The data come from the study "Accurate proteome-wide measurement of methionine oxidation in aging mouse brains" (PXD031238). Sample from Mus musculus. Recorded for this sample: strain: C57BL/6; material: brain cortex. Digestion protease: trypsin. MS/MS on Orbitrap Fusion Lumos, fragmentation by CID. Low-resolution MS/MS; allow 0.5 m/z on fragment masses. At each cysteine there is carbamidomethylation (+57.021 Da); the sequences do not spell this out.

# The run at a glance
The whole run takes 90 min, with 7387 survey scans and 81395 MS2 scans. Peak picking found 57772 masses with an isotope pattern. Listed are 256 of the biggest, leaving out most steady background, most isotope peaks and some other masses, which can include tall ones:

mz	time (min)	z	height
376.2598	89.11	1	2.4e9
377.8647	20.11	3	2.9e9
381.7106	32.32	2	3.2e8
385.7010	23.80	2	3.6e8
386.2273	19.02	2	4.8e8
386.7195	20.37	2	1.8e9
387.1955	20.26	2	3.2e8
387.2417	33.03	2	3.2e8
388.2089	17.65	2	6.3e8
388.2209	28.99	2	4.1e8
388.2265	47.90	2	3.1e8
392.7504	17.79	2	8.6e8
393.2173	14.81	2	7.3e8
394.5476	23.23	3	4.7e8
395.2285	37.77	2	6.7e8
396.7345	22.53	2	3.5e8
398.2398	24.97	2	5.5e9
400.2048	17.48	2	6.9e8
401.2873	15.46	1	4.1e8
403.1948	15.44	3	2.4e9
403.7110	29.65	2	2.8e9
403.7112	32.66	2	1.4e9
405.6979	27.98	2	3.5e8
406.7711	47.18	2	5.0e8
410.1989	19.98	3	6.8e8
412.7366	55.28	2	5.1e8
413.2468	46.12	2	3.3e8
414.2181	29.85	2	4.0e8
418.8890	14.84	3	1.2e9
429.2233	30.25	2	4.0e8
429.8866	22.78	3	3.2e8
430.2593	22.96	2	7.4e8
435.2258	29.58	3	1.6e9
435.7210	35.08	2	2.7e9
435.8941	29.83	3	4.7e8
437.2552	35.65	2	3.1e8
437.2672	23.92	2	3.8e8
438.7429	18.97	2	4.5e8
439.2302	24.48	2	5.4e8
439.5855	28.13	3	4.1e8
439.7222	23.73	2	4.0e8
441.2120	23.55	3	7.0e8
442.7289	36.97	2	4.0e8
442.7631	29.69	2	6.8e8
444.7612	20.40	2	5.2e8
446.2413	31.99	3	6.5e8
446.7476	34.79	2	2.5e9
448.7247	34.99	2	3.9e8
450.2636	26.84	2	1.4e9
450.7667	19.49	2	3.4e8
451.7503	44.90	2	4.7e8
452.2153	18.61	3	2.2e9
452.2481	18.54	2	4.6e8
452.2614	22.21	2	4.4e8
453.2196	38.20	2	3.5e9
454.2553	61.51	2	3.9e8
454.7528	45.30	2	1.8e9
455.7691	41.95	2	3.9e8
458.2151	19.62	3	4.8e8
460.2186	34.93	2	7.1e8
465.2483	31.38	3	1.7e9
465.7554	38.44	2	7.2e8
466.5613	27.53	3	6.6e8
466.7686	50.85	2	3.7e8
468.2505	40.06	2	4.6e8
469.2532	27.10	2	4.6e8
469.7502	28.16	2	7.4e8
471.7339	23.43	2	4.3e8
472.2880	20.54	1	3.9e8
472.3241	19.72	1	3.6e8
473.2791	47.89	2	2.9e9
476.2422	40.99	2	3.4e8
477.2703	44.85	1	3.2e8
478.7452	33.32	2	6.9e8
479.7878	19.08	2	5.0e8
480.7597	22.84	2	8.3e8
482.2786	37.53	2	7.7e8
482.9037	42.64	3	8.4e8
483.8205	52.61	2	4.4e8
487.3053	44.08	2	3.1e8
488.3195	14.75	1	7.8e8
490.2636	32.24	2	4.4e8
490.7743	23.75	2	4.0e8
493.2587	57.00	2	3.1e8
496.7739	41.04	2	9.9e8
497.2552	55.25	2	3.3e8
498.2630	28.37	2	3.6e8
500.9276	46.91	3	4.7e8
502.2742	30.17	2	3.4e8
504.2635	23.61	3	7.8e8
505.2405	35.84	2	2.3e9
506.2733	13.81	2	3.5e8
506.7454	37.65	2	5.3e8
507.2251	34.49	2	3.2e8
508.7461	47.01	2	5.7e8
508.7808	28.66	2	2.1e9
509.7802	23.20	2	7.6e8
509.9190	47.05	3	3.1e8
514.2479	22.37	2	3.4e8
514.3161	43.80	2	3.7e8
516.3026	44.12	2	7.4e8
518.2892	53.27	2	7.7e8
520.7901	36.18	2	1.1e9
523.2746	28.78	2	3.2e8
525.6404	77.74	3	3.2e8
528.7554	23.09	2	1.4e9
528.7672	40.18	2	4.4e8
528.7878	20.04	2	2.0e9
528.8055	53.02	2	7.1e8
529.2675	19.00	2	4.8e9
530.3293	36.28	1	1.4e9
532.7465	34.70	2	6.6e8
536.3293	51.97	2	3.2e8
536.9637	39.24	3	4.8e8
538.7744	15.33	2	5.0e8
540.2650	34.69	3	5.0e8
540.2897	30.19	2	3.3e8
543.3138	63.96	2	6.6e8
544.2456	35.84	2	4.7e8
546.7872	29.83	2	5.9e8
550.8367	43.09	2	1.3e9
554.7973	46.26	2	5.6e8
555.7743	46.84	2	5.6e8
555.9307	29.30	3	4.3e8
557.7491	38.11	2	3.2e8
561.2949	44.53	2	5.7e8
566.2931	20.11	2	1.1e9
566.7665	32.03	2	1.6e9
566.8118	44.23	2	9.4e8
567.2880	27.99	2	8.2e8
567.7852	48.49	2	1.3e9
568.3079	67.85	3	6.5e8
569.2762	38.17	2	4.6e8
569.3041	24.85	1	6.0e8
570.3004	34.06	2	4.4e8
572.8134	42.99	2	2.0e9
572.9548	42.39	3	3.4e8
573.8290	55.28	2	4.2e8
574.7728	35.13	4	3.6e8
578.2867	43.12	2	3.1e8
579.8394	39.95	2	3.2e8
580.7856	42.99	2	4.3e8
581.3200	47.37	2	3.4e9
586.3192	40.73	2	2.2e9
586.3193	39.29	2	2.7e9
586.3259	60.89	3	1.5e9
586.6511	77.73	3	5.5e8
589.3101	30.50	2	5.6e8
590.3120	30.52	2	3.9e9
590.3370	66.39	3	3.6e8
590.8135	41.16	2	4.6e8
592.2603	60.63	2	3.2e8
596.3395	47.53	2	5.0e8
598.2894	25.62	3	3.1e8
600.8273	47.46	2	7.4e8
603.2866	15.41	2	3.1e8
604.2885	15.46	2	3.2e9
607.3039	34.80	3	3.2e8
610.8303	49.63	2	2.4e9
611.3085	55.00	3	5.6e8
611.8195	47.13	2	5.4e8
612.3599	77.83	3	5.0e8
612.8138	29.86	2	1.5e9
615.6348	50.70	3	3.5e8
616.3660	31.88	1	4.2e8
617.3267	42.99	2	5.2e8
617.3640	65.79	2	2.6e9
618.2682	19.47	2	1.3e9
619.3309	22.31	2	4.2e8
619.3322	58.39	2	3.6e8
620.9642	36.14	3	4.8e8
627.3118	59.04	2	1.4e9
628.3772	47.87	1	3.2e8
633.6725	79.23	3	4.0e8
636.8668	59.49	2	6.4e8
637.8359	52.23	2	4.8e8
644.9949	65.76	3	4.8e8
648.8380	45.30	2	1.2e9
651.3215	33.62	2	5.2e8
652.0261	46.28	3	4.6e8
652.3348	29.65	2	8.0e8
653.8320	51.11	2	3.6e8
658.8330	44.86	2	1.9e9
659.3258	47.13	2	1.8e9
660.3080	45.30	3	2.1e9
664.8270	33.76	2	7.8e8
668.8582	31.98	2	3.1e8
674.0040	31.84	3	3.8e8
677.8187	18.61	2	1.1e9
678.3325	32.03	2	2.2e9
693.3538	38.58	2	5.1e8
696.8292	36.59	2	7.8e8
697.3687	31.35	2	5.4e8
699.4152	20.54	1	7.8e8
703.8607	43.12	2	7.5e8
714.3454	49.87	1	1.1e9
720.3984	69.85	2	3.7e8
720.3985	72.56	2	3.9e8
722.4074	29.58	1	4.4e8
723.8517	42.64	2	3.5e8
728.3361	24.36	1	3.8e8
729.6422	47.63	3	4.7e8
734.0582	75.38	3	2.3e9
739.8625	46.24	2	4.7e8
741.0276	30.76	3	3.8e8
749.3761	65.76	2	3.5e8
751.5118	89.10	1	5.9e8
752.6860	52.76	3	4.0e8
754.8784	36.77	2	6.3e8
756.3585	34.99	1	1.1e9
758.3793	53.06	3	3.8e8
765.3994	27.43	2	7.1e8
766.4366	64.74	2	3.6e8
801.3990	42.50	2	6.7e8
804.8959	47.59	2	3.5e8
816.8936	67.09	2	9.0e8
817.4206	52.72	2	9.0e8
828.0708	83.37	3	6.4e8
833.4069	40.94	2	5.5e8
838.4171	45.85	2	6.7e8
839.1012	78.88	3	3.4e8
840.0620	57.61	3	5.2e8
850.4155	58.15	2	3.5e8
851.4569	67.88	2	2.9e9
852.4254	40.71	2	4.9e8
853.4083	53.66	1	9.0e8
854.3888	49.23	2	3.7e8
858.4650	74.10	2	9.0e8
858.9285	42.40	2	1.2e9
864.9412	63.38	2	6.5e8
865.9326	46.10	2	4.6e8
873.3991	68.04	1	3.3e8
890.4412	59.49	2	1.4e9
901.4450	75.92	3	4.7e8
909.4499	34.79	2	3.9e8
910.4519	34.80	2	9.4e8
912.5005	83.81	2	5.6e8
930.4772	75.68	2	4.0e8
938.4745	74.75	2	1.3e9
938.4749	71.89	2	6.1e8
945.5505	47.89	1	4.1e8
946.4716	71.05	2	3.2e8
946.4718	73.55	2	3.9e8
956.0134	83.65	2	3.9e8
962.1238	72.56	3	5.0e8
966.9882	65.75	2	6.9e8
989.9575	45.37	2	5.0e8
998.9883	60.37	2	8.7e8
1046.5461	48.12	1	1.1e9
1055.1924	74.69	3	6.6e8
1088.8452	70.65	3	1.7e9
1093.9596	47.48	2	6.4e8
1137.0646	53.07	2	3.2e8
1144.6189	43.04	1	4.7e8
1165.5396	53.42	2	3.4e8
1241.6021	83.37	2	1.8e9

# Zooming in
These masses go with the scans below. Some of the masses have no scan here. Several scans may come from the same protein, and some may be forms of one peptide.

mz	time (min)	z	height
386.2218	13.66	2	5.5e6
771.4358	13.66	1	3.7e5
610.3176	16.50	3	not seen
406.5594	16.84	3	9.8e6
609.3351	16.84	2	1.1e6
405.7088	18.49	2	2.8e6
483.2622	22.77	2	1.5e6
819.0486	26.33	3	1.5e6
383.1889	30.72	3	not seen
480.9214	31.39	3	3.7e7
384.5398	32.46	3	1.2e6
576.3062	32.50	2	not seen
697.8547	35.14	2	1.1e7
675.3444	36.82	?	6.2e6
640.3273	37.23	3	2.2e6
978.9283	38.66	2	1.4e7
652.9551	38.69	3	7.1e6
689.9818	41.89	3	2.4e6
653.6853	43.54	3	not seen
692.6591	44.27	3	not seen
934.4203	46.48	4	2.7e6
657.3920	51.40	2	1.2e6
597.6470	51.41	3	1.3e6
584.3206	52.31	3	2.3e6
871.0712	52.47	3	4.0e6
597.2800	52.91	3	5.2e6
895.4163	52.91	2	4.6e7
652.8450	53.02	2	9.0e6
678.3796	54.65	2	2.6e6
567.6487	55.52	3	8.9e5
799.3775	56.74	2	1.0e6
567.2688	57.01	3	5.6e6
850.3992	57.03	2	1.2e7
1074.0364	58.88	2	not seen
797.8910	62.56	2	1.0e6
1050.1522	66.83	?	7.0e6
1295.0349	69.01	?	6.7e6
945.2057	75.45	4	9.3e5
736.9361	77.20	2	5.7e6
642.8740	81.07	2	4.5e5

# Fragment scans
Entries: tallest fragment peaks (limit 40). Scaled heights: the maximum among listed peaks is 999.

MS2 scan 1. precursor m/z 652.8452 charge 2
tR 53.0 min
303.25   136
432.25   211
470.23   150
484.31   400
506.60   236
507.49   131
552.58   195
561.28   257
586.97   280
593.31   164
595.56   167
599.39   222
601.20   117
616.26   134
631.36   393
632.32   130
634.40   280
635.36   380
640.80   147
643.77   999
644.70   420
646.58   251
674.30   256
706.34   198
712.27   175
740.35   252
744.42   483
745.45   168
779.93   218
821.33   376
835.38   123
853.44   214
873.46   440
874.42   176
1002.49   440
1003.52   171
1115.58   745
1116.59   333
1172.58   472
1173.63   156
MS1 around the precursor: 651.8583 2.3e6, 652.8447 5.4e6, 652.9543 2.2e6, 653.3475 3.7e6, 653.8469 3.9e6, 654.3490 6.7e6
Fragment assignments: 303.25: y3 +LGN; 432.25: y4 +E; 561.28: y5 +E; 674.30: y6 +L; 821.33: y7 +F; 484.31: b5; 631.36: b6 +F; 744.42: b7 +L; 873.46: b8 +E; 1002.49: b9 +E; 1115.58: b10 +L; 1172.58: b11 +G; 586.97: b11^2+; 643.77: precursor-18^2+; 632.32: b6 isotope; 745.45: b7 isotope; 874.42: b8 isotope; 1003.52: b9 isotope; 1116.59: b10 isotope; 1173.63: b11 isotope
First choice: KAGQVFLEELGN 99%
Source protein: 2',3'-cyclic-nucleotide 3'-phosphodiesterase (Cnp, P16330)

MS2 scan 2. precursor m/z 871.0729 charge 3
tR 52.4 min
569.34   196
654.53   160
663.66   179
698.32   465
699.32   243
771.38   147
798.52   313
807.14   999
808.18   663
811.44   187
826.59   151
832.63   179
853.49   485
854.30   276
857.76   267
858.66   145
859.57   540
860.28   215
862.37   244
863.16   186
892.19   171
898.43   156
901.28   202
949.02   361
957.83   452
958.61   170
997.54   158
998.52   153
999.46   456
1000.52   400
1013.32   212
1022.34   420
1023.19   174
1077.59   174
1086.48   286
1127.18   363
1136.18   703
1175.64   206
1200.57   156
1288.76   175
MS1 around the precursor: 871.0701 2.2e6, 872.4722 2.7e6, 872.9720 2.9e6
Fragment assignments: 569.34: y5; 698.32: y6 +E; 811.44: y7 +L; 997.54: y8 +W; 807.14: y14^2+; 857.76: y15^2+ +T; 898.43: b9; 999.46: b10 +T; 663.66: b13^2+ +PQT; 901.28: b17^2+; 957.83: b18^2+ +L; 1022.34: b19^2+ +E; 1086.48: b20^2+ +Q; 654.53: b13-18^2+; 699.32: y6 isotope
First choice: GDRPDAASQTPQTSSDWLEQVHSV 90%
Source protein: Ankyrin repeat and IBR domain-containing protein 1 (Ankib1, Q6ZPS6)

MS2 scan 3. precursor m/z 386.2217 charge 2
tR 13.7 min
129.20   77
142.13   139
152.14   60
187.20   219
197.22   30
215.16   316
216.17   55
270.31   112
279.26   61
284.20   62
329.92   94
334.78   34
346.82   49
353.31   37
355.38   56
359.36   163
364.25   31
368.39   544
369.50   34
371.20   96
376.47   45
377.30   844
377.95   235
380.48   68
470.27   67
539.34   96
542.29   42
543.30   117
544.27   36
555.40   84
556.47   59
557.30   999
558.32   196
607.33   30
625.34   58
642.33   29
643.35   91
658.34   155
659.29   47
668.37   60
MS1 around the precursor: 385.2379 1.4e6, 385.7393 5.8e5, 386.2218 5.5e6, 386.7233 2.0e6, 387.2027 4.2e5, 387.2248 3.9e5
Fragment assignments: 371.20: y3 +SHK; 557.30: y5 +SV; 279.26: y5^2+; 658.34: y6 +T; 329.92: y6^2+; 215.16: b2 +LT; 625.34: b6; 129.20: y1-18; 539.34: y5-18; 270.31: y5-18^2+; 197.22: b2-18; 607.33: b6-18; 187.20: a2; 377.30: precursor-18^2+; 558.32: y5 isotope; 659.29: y6 isotope
First choice: LTSVSHK 99%
Source protein: Presequence protease, mitochondrial (Pitrm1, Q8K411)

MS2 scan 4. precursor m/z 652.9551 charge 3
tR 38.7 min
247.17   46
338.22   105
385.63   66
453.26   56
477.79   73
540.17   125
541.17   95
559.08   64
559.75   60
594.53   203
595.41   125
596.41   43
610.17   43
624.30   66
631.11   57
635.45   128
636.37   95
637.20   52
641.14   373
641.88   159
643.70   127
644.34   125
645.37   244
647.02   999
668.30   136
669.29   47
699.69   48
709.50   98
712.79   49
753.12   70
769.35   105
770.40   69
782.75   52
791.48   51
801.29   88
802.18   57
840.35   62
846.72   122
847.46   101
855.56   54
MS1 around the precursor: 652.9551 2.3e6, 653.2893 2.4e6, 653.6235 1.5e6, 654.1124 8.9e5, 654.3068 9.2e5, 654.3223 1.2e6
Fragment assignments: 338.22: y2 +YR; 453.26: y3 +D; 540.17: y4 +S; 668.30: y5 +Q; 769.35: y6 +T; 840.35: y7 +A; 477.79: y8^2+ +N; 247.17: b2 +FV; 644.34: b11^2+; 635.45: b11-18^2+; 669.29: y5 isotope
First choice: FVEVM(+15.99)SEYNATQSDYR picked at isotope +2 98%
Source protein: Syntaxin-1A (Stx1a, O35526)

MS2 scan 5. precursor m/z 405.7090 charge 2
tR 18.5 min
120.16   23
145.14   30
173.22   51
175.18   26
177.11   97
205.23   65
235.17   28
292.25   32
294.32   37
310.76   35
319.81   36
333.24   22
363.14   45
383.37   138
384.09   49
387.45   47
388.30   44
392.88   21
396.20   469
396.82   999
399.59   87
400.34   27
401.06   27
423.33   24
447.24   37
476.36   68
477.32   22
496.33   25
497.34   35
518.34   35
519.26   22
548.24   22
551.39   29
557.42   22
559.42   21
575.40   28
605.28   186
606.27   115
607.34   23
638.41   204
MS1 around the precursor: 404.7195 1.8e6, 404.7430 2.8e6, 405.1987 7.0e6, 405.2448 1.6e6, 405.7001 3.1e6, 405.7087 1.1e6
Fragment assignments: 175.18: y1 +R; 423.33: y3 +FT; 551.39: y4 +Q; 638.41: y5 +S; 173.22: b2 +TA; 518.34: b5-17; 145.14: a2; 396.82: precursor-18^2+; 120.16: imm. F
First choice: TASQFTR 90%
Source protein: G-protein coupled receptor-associated sorting protein 2 (Gprasp2, Q8BUY8)

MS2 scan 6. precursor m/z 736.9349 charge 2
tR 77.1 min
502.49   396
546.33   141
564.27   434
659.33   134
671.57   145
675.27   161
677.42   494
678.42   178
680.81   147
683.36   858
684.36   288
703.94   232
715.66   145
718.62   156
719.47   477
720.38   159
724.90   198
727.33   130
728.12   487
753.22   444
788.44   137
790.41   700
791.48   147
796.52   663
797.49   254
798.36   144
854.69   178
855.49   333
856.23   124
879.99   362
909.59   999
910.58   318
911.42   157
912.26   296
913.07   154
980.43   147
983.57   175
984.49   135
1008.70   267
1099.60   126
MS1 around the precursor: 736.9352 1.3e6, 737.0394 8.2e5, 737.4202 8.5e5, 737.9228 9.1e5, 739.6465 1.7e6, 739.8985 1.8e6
Fragment assignments: 564.27: y5; 677.42: y6 +L; 790.41: y7 +I; 671.57: y12^2+; 683.36: b6; 796.52: b7 +I; 909.59: b8 +L; 659.33: y6-18; 728.12: precursor-18^2+; 678.42: y6 isotope; 684.36: b6 isotope; 791.48: y7 isotope; 797.49: b7 isotope; 910.58: b8 isotope
First choice: MLLVLLILAASCR 30% or DSM(+15.99)LVLLPVLLNK picked at isotope +2 30% or none of these 40%

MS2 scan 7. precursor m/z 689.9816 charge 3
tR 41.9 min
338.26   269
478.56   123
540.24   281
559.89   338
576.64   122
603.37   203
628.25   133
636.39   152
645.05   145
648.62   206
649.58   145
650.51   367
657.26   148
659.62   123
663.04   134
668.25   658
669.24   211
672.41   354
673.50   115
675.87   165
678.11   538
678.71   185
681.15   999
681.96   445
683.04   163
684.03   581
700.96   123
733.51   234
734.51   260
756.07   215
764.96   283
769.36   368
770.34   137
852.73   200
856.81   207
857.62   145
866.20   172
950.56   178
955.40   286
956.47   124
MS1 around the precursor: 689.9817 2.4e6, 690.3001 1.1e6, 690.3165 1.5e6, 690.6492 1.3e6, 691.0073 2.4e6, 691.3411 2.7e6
Fragment assignments: 338.26: y2 +YR; 540.24: y4 +SD; 668.25: y5 +Q; 769.36: y6 +T; 955.40: y8 +N(+0.98)A; 478.56: y8^2+; 559.89: y9^2+ +Y; 733.51: y12^2+ +MSE; 603.37: b5; 734.51: b6 +M; 950.56: b8 +SE; 650.51: b11^2+ +YN(+0.98)A; 700.96: b12^2+ +T; 764.96: b13^2+ +Q; 866.20: b15^2+ +SD; 756.07: b13-18^2+; 684.03: precursor-18^3+; 669.24: y5 isotope; 770.34: y6 isotope; 956.47: y8 isotope
First choice: KFVEVMSEYN(+0.98)ATQSDYR 95%
Source protein: Syntaxin-1A (Stx1a, O35526)

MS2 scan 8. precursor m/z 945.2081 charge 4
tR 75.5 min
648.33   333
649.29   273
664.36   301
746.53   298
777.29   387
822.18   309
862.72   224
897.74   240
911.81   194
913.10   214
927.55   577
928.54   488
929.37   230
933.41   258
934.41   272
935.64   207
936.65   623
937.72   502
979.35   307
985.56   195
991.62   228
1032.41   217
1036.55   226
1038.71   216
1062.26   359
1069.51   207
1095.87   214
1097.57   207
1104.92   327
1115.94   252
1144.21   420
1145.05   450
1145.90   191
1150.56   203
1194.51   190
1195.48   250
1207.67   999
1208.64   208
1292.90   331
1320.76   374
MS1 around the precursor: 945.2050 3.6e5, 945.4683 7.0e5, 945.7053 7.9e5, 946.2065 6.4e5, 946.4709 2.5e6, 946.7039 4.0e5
Fragment assignments: 648.33: y6; 822.18: y8 +SS; 1097.57: y10 +FQ; 1194.51: y11 +P; 1115.94: y21^2+; 1144.21: y22^2+ +G; 746.53: b14^2+; 1069.51: b21^2+; 1104.92: b22^2+ +A; 1292.90: b25^2+ +FQT; 933.41: y9-17
First choice: GQYYGGSLPNVNQIGSSSVDLAFQTPFQSSGLDTSR 60% or none of these 40%
Source protein: CREB-regulated transcription coactivator 1 (Crtc1, Q68ED7), if the peptide is right

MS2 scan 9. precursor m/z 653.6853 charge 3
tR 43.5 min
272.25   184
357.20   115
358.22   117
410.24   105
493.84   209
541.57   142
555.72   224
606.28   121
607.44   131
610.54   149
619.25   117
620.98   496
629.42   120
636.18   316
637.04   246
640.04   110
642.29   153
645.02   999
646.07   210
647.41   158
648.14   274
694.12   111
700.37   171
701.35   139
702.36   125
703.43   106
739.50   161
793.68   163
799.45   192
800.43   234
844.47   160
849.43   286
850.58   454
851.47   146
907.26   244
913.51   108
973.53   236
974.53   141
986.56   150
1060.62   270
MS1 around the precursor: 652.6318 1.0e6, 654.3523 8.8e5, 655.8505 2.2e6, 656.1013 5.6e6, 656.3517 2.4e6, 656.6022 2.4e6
Fragment assignments: 849.43: y7; 986.56: y8 +H; 493.84: y8^2+; 739.50: b7; 973.53: b9 +YA; 555.72: b10^2+ +H; 629.42: b11^2+ +F; 694.12: b12^2+ +E; 793.68: b14^2+ +QA; 850.58: b15^2+ +N; 907.26: b16^2+ +I; 357.20: y3-17; 974.53: b9 isotope
First choice: RVPATTLYAHFEQANIK 95%
Source protein: Nuclear pore complex protein Nup54 (Nup54, Q8BTS4)

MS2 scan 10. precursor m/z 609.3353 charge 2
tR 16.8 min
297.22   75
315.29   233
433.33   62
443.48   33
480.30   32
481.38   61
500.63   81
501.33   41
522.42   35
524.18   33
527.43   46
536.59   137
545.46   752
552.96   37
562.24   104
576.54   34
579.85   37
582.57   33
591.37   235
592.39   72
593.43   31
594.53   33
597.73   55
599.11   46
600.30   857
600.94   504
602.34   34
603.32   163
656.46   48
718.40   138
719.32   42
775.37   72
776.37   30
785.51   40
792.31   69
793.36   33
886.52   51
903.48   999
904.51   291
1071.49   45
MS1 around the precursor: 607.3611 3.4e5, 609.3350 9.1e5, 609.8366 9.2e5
Fragment assignments: 315.29: y3 +PAK; 656.46: y7; 785.51: y8 +E; 433.33: b3 +RFE; 562.24: b4 +E; 718.40: b6 +GV; 775.37: b7 +G; 903.48: b8 +K; 1071.49: b10 +PA; 536.59: b10^2+; 297.22: y3-18; 545.46: b4-17; 602.34: b5-17; 886.52: b8-17; 591.37: a5; 500.63: y5 or b9^2+; 600.30: precursor-18^2+; 719.32: b6 isotope; 776.37: b7 isotope; 904.51: b8 isotope
First choice: RFEEGVGKPAK 99%
Source protein: Exocyst complex component 8 (Exoc8, Q6PGF7)

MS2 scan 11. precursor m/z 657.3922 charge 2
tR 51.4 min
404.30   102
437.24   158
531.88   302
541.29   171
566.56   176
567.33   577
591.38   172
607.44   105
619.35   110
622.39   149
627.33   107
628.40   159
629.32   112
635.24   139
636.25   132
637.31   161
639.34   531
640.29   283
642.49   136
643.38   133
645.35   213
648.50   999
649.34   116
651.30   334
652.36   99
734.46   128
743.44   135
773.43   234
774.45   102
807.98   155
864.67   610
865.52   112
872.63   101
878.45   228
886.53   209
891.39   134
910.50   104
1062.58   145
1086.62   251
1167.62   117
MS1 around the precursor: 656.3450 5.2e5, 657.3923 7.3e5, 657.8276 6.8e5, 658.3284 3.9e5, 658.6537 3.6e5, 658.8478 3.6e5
Fragment assignments: 404.30: y4; 773.43: y7 +IQQ; 886.53: y8 +L; 1086.62: y10 +SL; 541.29: b5; 910.50: b8 +IQQ; 1167.62: b11 +GTV; 637.31: b6-17; 648.50: precursor-18^2+; 774.45: y7 isotope
First choice: NISLLIQQGTVK 99%
Source protein: Lysosomal-trafficking regulator (Lyst, P97412)

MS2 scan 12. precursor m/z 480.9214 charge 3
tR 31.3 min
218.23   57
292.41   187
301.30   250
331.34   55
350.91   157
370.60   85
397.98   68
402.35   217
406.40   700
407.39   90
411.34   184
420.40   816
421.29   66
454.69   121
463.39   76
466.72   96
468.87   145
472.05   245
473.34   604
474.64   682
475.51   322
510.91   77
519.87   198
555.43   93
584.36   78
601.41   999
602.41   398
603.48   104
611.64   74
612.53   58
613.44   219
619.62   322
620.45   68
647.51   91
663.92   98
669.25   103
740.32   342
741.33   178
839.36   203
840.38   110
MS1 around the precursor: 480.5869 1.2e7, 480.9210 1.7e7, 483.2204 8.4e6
Fragment assignments: none
First choice: unassigned

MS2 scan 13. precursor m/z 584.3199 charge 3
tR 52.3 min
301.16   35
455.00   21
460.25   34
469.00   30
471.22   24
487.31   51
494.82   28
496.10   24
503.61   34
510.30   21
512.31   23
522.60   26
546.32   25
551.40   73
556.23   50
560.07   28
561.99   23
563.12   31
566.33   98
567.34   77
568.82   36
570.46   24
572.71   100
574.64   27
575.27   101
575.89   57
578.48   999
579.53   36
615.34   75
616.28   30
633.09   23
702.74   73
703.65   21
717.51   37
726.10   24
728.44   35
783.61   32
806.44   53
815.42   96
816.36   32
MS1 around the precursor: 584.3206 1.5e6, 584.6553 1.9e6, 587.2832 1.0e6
Fragment assignments: 301.16: y3 +PGK; 487.31: y4 +W; 615.34: y5 +Q; 728.44: y6 +I; 815.42: y7 +S; 783.61: y14^2+; 512.31: b10^2+; 568.82: b11^2+ +I; 578.48: precursor-18^3+; 616.28: y5 isotope; 816.36: y7 isotope
First choice: QGPSKPEVLSIQWPGK 90%
Source protein: N-terminal EF-hand calcium-binding protein 1 (Necab1, Q8BG18)

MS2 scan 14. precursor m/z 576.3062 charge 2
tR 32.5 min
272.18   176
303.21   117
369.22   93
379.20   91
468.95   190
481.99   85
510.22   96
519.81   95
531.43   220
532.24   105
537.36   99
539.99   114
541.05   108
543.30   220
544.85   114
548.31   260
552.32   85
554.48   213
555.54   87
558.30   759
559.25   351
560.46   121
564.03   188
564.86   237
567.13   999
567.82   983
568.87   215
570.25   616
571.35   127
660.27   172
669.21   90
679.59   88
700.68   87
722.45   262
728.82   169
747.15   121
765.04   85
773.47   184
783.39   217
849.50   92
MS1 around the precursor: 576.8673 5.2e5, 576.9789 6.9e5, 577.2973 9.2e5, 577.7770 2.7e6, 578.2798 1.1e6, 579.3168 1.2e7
Fragment assignments: 303.21: y2 +RK; 531.43: y4 +LD; 660.27: y5 +E; 773.47: y6 +L; 468.95: y7^2+ +Y; 379.20: b3 +TNY; 849.50: b7; 567.13: precursor-18^2+; 532.24: y4 isotope
First choice: TNYLELDRK 99%
Source protein: Syntaxin-binding protein 3 (Stxbp3, Q60770)

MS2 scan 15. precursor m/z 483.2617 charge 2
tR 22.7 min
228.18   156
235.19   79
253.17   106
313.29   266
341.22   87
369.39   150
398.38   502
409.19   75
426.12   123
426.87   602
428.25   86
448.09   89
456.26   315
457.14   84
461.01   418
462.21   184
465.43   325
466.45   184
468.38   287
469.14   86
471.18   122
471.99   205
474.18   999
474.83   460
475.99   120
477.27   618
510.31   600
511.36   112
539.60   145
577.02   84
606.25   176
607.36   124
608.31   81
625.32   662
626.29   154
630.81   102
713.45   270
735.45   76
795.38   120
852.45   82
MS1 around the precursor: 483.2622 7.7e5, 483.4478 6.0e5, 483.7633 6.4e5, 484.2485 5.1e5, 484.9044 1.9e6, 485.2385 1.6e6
Fragment assignments: 253.17: y2 +PH; 409.19: y3 +R; 510.31: y4 +T; 625.32: y5 +D; 795.38: y7 +GL; 398.38: y7^2+; 852.45: y8 +G; 426.87: y8^2+; 228.18: b3 +LGG; 341.22: b4 +L; 456.26: b5 +D; 713.45: b7 +TR; 235.19: y2-18; 428.25: a5; 313.29: y5^2+ or a4; 474.18: precursor-18^2+; 457.14: b5 isotope; 511.36: y4 isotope; 626.29: y5 isotope
First choice: LGGLDTRPH 99%
Source protein: Vacuolar protein sorting-associated protein 52 homolog (Vps52, Q8C754)

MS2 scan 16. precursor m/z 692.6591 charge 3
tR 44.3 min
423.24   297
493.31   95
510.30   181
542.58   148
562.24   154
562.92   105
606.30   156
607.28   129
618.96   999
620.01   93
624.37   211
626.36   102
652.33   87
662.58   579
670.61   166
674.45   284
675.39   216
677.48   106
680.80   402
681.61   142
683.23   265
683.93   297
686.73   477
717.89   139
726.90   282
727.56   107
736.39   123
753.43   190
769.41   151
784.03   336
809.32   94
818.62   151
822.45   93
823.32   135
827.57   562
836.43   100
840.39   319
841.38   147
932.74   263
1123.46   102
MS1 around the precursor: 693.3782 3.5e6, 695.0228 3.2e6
Fragment assignments: 423.24: y4; 510.30: y5 +S; 624.37: y6 +N; 753.43: y7 +E; 840.39: y8 +S; 1123.46: b9; 562.24: b9^2+; 618.96: b10^2+ +L; 662.58: b11^2+ +S; 726.90: b12^2+ +E; 784.03: b13^2+ +N; 827.57: b14^2+ +S; 932.74: b16^2+ +PI; 606.30: y6-18; 736.39: y7-17; 717.89: b12-18^2+; 818.62: b14-18^2+; 822.45: y15^2+ or y8-18; 686.73: precursor-18^3+; 841.38: y8 isotope
First choice: FERPTYEAELSENSPIGH 90%
Source protein: Protocadherin 1 (Pcdh1, F7BJK1)

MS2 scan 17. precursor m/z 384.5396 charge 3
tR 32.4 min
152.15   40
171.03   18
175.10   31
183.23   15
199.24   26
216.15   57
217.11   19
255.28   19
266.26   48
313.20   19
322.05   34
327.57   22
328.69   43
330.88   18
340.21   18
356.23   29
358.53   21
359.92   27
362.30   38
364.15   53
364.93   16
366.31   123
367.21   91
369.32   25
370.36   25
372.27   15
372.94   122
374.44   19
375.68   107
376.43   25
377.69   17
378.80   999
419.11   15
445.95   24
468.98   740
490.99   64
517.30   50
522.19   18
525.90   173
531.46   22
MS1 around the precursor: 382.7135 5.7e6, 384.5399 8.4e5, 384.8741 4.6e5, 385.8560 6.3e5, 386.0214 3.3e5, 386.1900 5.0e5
Fragment assignments: 531.46: y4; 266.26: y4^2+; 468.98: y7^2+ +YLE; 525.90: y8^2+ +N; 216.15: b2 +TN; 378.80: precursor-18^3+
First choice: TNYLELDRK 99%
Source protein: Syntaxin-binding protein 3 (Stxbp3, Q60770)

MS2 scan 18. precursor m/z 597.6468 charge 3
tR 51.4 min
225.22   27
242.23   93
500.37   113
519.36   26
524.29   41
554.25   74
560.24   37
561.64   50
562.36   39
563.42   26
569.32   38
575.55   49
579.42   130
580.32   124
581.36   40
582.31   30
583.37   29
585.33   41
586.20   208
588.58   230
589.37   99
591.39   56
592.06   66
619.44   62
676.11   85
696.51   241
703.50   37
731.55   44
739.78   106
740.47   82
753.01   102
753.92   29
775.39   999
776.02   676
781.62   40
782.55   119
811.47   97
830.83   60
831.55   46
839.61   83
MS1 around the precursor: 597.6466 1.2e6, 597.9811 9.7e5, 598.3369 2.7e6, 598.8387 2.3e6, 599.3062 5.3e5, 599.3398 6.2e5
Fragment assignments: 524.29: y4; 619.44: y10^2+; 676.11: y11^2+ +L; 739.78: y12^2+ +Q; 775.39: y13^2+ +A; 839.61: y14^2+ +Q; 242.23: b2 +LQ; 782.55: b7; 225.22: b2-17
First choice: LQAQLDLIEKDYADR 98%
Source protein: Fructosamine-3-kinase (Fn3k, Q9ER35)

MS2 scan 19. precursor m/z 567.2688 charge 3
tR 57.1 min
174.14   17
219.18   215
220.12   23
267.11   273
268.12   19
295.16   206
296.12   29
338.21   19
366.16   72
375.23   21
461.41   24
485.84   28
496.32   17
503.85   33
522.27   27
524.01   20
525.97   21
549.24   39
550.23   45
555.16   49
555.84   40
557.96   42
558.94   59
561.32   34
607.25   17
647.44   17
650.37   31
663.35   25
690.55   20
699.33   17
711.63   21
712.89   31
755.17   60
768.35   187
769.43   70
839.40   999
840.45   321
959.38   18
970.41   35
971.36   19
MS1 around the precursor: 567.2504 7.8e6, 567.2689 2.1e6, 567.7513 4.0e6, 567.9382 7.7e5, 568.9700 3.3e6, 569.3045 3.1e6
Fragment assignments: 375.23: y3 +VTR; 522.27: y4 +F; 650.37: y5 +Q; 503.85: y8^2+ +NLE; 711.63: y12^2+; 607.25: b5; 461.41: b8^2+ +SNL; 525.97: b9^2+ +E; 663.35: b11^2+ +QF; 712.89: b12^2+ +V; 295.16: b5-18^2+; 561.32: precursor-18^3+
First choice: DYQEASNLEQFVTR 90%
Source protein: N-terminal EF-hand calcium-binding protein 1 (Necab1, Q8BG18)

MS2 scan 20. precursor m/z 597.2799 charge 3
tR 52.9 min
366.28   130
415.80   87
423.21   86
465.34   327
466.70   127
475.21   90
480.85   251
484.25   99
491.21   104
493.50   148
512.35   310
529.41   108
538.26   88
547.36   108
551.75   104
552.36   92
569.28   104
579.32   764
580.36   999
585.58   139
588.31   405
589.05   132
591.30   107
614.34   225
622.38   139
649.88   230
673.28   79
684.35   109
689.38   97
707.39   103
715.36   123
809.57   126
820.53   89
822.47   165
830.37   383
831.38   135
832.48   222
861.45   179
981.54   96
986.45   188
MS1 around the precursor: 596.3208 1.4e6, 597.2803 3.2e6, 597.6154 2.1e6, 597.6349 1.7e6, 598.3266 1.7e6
Fragment assignments: 423.21: y3 +FEK; 552.36: y4 +E; 715.36: y5 +Y; 830.37: y6 +D; 415.80: y6^2+; 465.34: y7^2+ +V; 986.45: y8 +G; 622.38: y11^2+ +GSL; 809.57: y15^2+; 547.36: b6; 861.45: b10; 480.85: b11^2+ +V; 538.26: b12^2+ +D; 684.35: b14^2+ +YE; 822.47: b16^2+ +FE; 366.28: b5-18; 673.28: b8-18; 529.41: b12-18^2+ or b6-18; 591.30: precursor-18^3+; 831.38: y6 isotope
First choice: ATGGPYGSLGVDYEFEK 99%
Source protein: Heat shock 70 kDa protein 12A (Hspa12a, Q8K0U4)

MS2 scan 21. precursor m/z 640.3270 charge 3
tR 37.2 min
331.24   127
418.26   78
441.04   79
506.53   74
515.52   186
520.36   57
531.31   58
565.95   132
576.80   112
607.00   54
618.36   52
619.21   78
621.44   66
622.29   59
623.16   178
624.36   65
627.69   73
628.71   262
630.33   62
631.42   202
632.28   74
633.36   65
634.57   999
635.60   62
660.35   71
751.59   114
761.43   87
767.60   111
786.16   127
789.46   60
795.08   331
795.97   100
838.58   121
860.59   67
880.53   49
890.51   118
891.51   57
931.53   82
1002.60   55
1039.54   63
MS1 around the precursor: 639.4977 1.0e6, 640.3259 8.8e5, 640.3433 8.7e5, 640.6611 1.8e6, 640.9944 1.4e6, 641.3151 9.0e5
Fragment assignments: 331.24: y3 +SPK; 418.26: y4 +S; 531.31: y5 +L; 660.35: y6 +E; 789.46: y7 +E; 890.51: y8 +T; 880.53: b8; 891.51: y8 isotope
First choice: SERPPTVLM(+15.99)TEELSSPK picked at isotope +2 90%
Source protein: F-actin-uncapping protein LRRC16A (Carmil1, Q6EDY6)

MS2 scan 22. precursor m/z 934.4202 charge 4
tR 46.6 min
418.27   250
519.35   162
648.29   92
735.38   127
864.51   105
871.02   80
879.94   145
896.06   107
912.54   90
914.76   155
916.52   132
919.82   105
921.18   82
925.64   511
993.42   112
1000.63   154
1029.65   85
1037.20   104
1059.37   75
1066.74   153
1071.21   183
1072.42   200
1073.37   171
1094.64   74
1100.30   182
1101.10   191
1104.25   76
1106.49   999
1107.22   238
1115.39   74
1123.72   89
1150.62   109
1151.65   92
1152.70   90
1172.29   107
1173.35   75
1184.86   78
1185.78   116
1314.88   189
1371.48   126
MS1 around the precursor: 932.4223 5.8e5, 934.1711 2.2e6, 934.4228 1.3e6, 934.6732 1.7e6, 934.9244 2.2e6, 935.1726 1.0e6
Fragment assignments: 418.27: y4; 519.35: y5 +T; 648.29: y6 +E; 735.38: y7 +S; 864.51: y8 +E; 993.42: y9 +E; 1106.49: y10 +L; 1172.29: y21^2+; 1150.62: b11; 1184.86: b21^2+; 1314.88: b24^2+ +DSG; 1371.48: b25^2+ +L; 1151.65: b11 isotope
First choice: VTFSATSQAQELQDPSQHSYYDSGLEESETPSSK picked at isotope +1 85% or none of these 15%
Source protein: Protocadherin 1 (Pcdh1, F7BJK1)

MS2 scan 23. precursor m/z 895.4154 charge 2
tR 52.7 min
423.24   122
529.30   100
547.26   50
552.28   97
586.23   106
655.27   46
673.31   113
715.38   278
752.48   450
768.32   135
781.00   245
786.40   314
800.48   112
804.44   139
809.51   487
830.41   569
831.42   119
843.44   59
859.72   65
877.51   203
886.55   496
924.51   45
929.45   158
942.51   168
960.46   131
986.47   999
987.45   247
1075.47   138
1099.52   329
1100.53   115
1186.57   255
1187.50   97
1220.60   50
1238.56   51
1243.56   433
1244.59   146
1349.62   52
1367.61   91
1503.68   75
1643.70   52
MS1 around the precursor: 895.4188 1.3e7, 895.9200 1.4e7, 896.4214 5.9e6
The same neutral mass as scan 20, at another charge and at about the same time. Shared peaks include scan 20's b6, y3, y4, y5, y6, y8 and y15^2+.
Fragment assignments: 423.24: y3 +FEK; 552.28: y4 +E; 715.38: y5 +Y; 830.41: y6 +D; 929.45: y7 +V; 986.47: y8 +G; 1099.52: y9 +L; 1186.57: y10 +S; 1243.56: y11 +G; 1503.68: y13 +PY; 752.48: y13^2+; 781.00: y14^2+ +G; 809.51: y15^2+ +G; 859.72: y16^2+ +T; 547.26: b6; 804.44: b9 +GSL; 960.46: b11 +GV; 1075.47: b12 +D; 1238.56: b13 +Y; 1367.61: b14 +E; 1643.70: b16 +FE; 800.48: y15-18^2+; 529.30: b6-18; 586.23: b7-18; 673.31: b8-18; 786.40: b9-18; 843.44: b10-18; 942.51: b11-18; 1220.60: b13-18; 1349.62: b14-18; 886.55: precursor-18^2+; 831.42: y6 isotope; 987.45: y8 isotope; 1100.53: y9 isotope; 1187.50: y10 isotope; 1244.59: y11 isotope
First choice: ATGGPYGSLGVDYEFEK 99%
Source protein: Heat shock 70 kDa protein 12A (Hspa12a, Q8K0U4)

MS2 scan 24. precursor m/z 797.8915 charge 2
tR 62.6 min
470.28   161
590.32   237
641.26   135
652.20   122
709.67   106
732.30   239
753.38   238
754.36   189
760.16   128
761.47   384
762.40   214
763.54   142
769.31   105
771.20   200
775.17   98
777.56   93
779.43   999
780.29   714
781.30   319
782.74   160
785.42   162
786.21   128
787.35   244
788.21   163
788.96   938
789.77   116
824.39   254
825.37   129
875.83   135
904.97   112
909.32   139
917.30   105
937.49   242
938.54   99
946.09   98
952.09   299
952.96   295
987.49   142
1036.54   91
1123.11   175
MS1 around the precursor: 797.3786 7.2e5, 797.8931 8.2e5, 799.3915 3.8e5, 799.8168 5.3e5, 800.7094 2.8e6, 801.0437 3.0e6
Fragment assignments: 590.32: y5; 753.38: y6 +Y; 937.49: y8 +LA; 1036.54: y9 +V; 641.26: b5-17; 987.49: b8-18; 824.39: y7 or b7-18; 788.96: precursor-18^2+; 938.54: y8 isotope
First choice: QEDWVLAYSLDQK 90%
Source protein: VPS10 domain-containing receptor SorCS3 (Sorcs3, Q8VI51)

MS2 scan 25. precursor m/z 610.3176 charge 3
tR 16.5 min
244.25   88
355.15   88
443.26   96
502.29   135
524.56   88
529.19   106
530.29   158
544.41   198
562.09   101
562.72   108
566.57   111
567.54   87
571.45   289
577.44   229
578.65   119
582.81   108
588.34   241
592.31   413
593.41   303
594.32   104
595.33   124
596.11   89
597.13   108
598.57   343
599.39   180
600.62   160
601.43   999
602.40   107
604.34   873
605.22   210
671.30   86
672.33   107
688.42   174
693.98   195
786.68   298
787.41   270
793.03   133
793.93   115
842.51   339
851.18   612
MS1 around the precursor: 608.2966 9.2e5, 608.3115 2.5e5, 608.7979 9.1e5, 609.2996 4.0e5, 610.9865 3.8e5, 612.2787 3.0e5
Fragment assignments: 244.25: y2 +PK; 601.43: y6; 672.33: y7 +A; 571.45: y11^2+; 851.18: y17^2+; 688.42: b7; 443.26: b4 or y4; 530.29: b5 or y5; 693.98: b14^2+ or y14^2+; 604.34: precursor-18^3+; 602.40: y6 isotope
First choice: KQSVSGTPEENAASAKPK 99%
Source protein: A-kinase anchor protein 6 (Akap6, Q2VEB4)

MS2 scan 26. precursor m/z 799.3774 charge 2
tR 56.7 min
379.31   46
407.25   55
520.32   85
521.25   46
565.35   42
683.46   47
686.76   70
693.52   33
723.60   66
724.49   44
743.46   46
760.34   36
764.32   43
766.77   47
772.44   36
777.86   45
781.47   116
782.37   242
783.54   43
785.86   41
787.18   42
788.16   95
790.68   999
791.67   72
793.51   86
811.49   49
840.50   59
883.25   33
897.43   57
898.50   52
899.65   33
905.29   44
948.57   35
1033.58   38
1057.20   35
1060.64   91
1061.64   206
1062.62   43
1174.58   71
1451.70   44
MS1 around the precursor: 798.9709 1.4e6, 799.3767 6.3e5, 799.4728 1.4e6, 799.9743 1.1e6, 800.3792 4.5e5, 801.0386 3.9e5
Fragment assignments: 565.35: y5; 693.52: y6 +Q; 840.50: y7 +F; 905.29: b9; 1033.58: b10 +Q; 1451.70: b14; 790.68: precursor-18^2+
First choice: (+42.01)-AGAESDGQFQFTGIK 90%
Source protein: ATP synthase F(0) complex subunit k, mitochondrial (Atp5mk, Q78IK2)

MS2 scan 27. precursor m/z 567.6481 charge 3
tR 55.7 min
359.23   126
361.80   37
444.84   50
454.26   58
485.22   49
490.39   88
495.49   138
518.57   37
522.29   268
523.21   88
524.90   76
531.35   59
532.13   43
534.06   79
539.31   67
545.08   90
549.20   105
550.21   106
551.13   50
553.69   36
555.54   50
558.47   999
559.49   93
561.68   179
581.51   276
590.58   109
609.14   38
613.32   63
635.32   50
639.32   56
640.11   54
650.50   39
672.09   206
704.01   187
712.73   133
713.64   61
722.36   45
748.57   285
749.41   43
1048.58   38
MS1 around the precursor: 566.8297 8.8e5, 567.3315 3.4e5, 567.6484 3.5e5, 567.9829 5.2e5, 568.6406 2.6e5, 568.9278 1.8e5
Fragment assignments: 359.23: y3 +PSR; 522.29: y4 +Y; 635.32: y5 +L; 722.36: y6 +S; 361.80: y6^2+; 495.49: y9^2+ +PAV; 545.08: y10^2+ +V; 609.14: y11^2+ +Q; 485.22: b5; 613.32: b6 +Q; 490.39: b10^2+; 534.06: b11^2+ +S; 590.58: b12^2+ +L; 672.09: b13^2+ +Y; 1048.58: b11-18; 524.90: b11-18^2+; 581.51: b12-18^2+; 561.68: precursor-18^3+; 523.21: y4 isotope
First choice: VSQGLQVPAVSLYPSR 90%
Source protein: Rap guanine nucleotide exchange factor 2 (Rapgef2, Q8CHG7)

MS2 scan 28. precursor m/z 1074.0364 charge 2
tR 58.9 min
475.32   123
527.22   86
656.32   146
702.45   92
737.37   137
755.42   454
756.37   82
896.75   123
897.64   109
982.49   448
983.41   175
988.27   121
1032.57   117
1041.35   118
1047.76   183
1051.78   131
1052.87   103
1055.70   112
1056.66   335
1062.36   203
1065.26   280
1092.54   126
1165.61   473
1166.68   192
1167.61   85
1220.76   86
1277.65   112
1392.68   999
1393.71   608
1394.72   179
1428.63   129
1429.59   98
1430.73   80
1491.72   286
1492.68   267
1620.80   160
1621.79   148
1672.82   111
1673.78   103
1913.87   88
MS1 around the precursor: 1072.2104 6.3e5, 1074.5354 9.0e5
Fragment assignments: 475.32: y4; 702.45: y6 +NI; 1092.54: y9 +NFE; 1220.76: y10 +Q; 1277.65: y11 +G; 1392.68: y12 +N(+0.98); 1491.72: y13 +V; 1620.80: y14 +E; 988.27: y17^2+ +QIL; 527.22: b5; 656.32: b6 +E; 755.42: b7 +V; 1672.82: b15; 1913.87: b17 +QL; 737.37: b7-18; 1428.63: b13-17; 1065.26: precursor-18^2+; 756.37: b7 isotope; 1393.71: y12 isotope; 1429.59: b13-17 isotope; 1492.68: y13 isotope; 1621.79: y14 isotope; 1673.78: b15 isotope
First choice: GDQILEVN(+0.98)GQNFENIQLSK 99%
Source protein: Rap guanine nucleotide exchange factor 2 (Rapgef2, Q8CHG7)

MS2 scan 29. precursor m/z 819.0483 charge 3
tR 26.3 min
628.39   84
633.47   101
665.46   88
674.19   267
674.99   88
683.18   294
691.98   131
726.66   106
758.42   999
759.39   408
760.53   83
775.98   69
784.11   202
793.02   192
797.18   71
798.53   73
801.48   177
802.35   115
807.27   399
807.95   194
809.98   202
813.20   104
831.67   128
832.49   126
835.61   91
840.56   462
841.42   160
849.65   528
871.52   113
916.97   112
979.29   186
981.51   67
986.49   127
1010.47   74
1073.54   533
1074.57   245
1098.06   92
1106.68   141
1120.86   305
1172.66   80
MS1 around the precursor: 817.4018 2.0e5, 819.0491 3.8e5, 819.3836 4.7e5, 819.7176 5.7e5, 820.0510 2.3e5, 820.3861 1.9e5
Fragment assignments: 758.42: y7; 871.52: y8 +L; 986.49: y9 +D; 1073.54: y10 +S; 1172.66: y11 +V; 979.29: y19^2+; 1120.86: y22^2+ +PAN(+0.98); 691.98: b14^2+; 793.02: b16^2+ +SD; 849.65: b17^2+ +L; 1106.68: b22^2+; 633.47: b13-18^2+; 840.56: b17-18^2+; 813.20: precursor-18^3+; 759.39: y7 isotope; 1074.57: y10 isotope
First choice: QSPAN(+0.98)GHSSTNNSVSDLPSTTQPK 65% or QSPANGHSSTN(+0.98)NSVSDLPSTTQPK 10% or QSPANGHSSTNN(+0.98)SVSDLPSTTQPK 10% or none of these 15%
Source protein: Peripheral plasma membrane protein CASK (Cask, O70589)

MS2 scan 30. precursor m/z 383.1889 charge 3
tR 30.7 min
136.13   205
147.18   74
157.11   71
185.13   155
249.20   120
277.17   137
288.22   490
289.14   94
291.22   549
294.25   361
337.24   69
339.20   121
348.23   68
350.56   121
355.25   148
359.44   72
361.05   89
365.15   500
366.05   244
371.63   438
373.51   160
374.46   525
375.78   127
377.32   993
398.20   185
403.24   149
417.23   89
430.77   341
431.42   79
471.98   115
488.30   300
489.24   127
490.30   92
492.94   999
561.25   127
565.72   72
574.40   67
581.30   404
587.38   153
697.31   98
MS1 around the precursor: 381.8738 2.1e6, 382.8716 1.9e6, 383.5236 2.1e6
Fragment assignments: 288.22: y2 +LR; 403.24: y3 +D; 587.38: y5 +PS; 294.25: y5^2+; 375.78: y6^2+ +Y; 492.94: y8^2+ +PH; 398.20: b3 +YPH; 561.25: b4 +Y; 373.51: b6^2+ +PS; 430.77: b7^2+ +D; 157.11: y1-18; 377.32: precursor-18^3+; 136.13: imm. Y
First choice: YPHYPSDLR 99%
Source protein: Anion exchange protein 3 (Slc4a3, P16283)

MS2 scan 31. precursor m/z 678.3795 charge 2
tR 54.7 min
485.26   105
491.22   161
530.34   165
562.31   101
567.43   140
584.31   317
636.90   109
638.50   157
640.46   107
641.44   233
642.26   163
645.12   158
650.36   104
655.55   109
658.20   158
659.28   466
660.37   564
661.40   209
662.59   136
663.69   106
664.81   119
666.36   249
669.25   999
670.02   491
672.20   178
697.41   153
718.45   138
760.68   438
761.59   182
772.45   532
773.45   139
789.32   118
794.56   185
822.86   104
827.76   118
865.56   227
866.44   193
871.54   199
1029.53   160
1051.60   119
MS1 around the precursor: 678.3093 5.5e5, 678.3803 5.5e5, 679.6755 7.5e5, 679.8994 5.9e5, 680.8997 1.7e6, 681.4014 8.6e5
Fragment assignments: 530.34: y5; 659.28: y6 +E; 772.45: y7 +L; 871.54: y8 +V; 485.26: b4; 584.31: b5 +V; 697.41: b6 +L; 1051.60: b10-17; 669.25: precursor-18^2+; 773.45: y7 isotope
First choice: LEELVLENAGLR 90%
Source protein: F-actin-uncapping protein LRRC16A (Carmil1, Q6EDY6)

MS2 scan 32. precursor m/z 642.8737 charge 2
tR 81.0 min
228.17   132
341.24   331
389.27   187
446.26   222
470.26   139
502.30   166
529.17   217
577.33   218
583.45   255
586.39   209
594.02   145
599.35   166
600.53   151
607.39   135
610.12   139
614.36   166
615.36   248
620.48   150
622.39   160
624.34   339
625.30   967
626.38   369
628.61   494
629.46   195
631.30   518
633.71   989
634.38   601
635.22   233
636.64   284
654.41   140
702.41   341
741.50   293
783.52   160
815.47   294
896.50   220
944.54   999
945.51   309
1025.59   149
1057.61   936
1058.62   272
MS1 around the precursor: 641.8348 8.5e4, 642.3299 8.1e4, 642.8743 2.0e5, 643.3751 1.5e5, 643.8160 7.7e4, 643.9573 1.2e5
Fragment assignments: 389.27: y3 +ELK; 502.30: y4 +L; 631.30: y5 +E; 702.41: y6 +A; 815.47: y7 +L; 944.54: y8 +E; 1057.61: y9 +I; 228.17: b2 +NL; 341.24: b3 +I; 470.26: b4 +E; 583.45: b5 +L; 654.41: b6 +A; 783.52: b7 +E; 896.50: b8 +L; 1025.59: b9 +E; 614.36: y5-17; 633.71: precursor-18^2+; 945.51: y8 isotope; 1058.62: y9 isotope
First choice: NLIELAELELK 99%
Source protein: Sorting nexin-32 (Snx32, Q80ZJ7)

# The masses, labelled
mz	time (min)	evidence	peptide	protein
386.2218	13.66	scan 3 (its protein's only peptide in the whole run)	LTSVSHK	Pitrm1 (rests on one peptide)
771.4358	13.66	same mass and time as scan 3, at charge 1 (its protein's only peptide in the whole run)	LTSVSHK	Pitrm1 (rests on one peptide)
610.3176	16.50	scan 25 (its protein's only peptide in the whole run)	KQSVSGTPEENAASAKPK	Akap6 (rests on one peptide)
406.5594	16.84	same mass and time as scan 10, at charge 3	RFEEGVGKPAK	Exoc8
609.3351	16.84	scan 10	RFEEGVGKPAK	Exoc8
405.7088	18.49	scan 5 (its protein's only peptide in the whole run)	TASQFTR	Gprasp2 (rests on one peptide)
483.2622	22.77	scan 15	LGGLDTRPH	Vps52
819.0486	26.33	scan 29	QSPAN(+0.98)GHSSTNNSVSDLPSTTQPK (site uncertain)	Cask
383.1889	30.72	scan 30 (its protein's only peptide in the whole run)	YPHYPSDLR	Slc4a3 (rests on one peptide)
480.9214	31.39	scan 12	no label	-
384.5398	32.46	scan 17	TNYLELDRK	Stxbp3
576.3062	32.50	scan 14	TNYLELDRK	Stxbp3
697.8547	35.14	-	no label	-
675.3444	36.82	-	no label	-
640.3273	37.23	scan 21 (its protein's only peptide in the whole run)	SERPPTVLM(+15.99)TEELSSPK picked at isotope +2	Carmil1 (rests on one peptide)
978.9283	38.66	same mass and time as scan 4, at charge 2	FVEVM(+15.99)SEYNATQSDYR picked at isotope +2	Stx1a
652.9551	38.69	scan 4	FVEVM(+15.99)SEYNATQSDYR picked at isotope +2	Stx1a
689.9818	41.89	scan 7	KFVEVMSEYN(+0.98)ATQSDYR	Stx1a
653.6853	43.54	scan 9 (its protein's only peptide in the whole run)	RVPATTLYAHFEQANIK	Nup54 (rests on one peptide)
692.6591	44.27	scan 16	FERPTYEAELSENSPIGH	Pcdh1
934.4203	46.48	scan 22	VTFSATSQAQELQDPSQHSYYDSGLEESETPSSK picked at isotope +1	Pcdh1
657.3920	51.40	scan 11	NISLLIQQGTVK	Lyst
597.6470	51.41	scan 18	LQAQLDLIEKDYADR	Fn3k
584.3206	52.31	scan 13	QGPSKPEVLSIQWPGK	Necab1
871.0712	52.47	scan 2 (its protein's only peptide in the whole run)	GDRPDAASQTPQTSSDWLEQVHSV	Ankib1 (rests on one peptide)
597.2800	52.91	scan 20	ATGGPYGSLGVDYEFEK	Hspa12a
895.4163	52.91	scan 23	ATGGPYGSLGVDYEFEK	Hspa12a
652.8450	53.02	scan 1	KAGQVFLEELGN	Cnp
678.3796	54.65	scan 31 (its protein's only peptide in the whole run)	LEELVLENAGLR	Carmil1 (rests on one peptide)
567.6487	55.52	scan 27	VSQGLQVPAVSLYPSR	Rapgef2
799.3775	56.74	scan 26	(+42.01)-AGAESDGQFQFTGIK	Atp5mk
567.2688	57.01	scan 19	DYQEASNLEQFVTR	Necab1
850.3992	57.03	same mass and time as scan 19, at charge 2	DYQEASNLEQFVTR	Necab1
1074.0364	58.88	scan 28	GDQILEVN(+0.98)GQNFENIQLSK	Rapgef2
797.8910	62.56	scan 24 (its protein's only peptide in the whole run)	QEDWVLAYSLDQK	Sorcs3 (rests on one peptide)
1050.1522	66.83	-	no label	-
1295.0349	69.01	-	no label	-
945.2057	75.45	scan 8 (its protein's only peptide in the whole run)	GQYYGGSLPNVNQIGSSSVDLAFQTPFQSSGLDTSR (uncertain)	Crtc1, if the peptide is right (rests on one peptide)
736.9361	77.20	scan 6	MLLVLLILAASCR (only a guess)	-
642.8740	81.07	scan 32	NLIELAELELK	Snx32

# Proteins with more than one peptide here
- Scans 4 and 7: 2 peptides of Syntaxin-1A (Stx1a, O35526). These scans cover residues 126-142 of its 288 residues.
- Scans 13 and 19: 2 peptides of N-terminal EF-hand calcium-binding protein 1 (Necab1, Q8BG18). These scans cover residues 120-133 and 166-181 of its 352 residues.
- Scans 16 and 22: 2 peptides of Protocadherin 1 (Pcdh1, F7BJK1). These scans cover residues 119-136 and 878-911 of its 1077 residues.
- Scans 21 and 31: 2 peptides of F-actin-uncapping protein LRRC16A (Carmil1, Q6EDY6). These scans cover residues 248-259 and 1082-1098 of its 1374 residues.
- Scans 27 and 28: 2 peptides of Rap guanine nucleotide exchange factor 2 (Rapgef2, Q8CHG7). These scans cover residues 430-448 and 1049-1064 of its 1496 residues.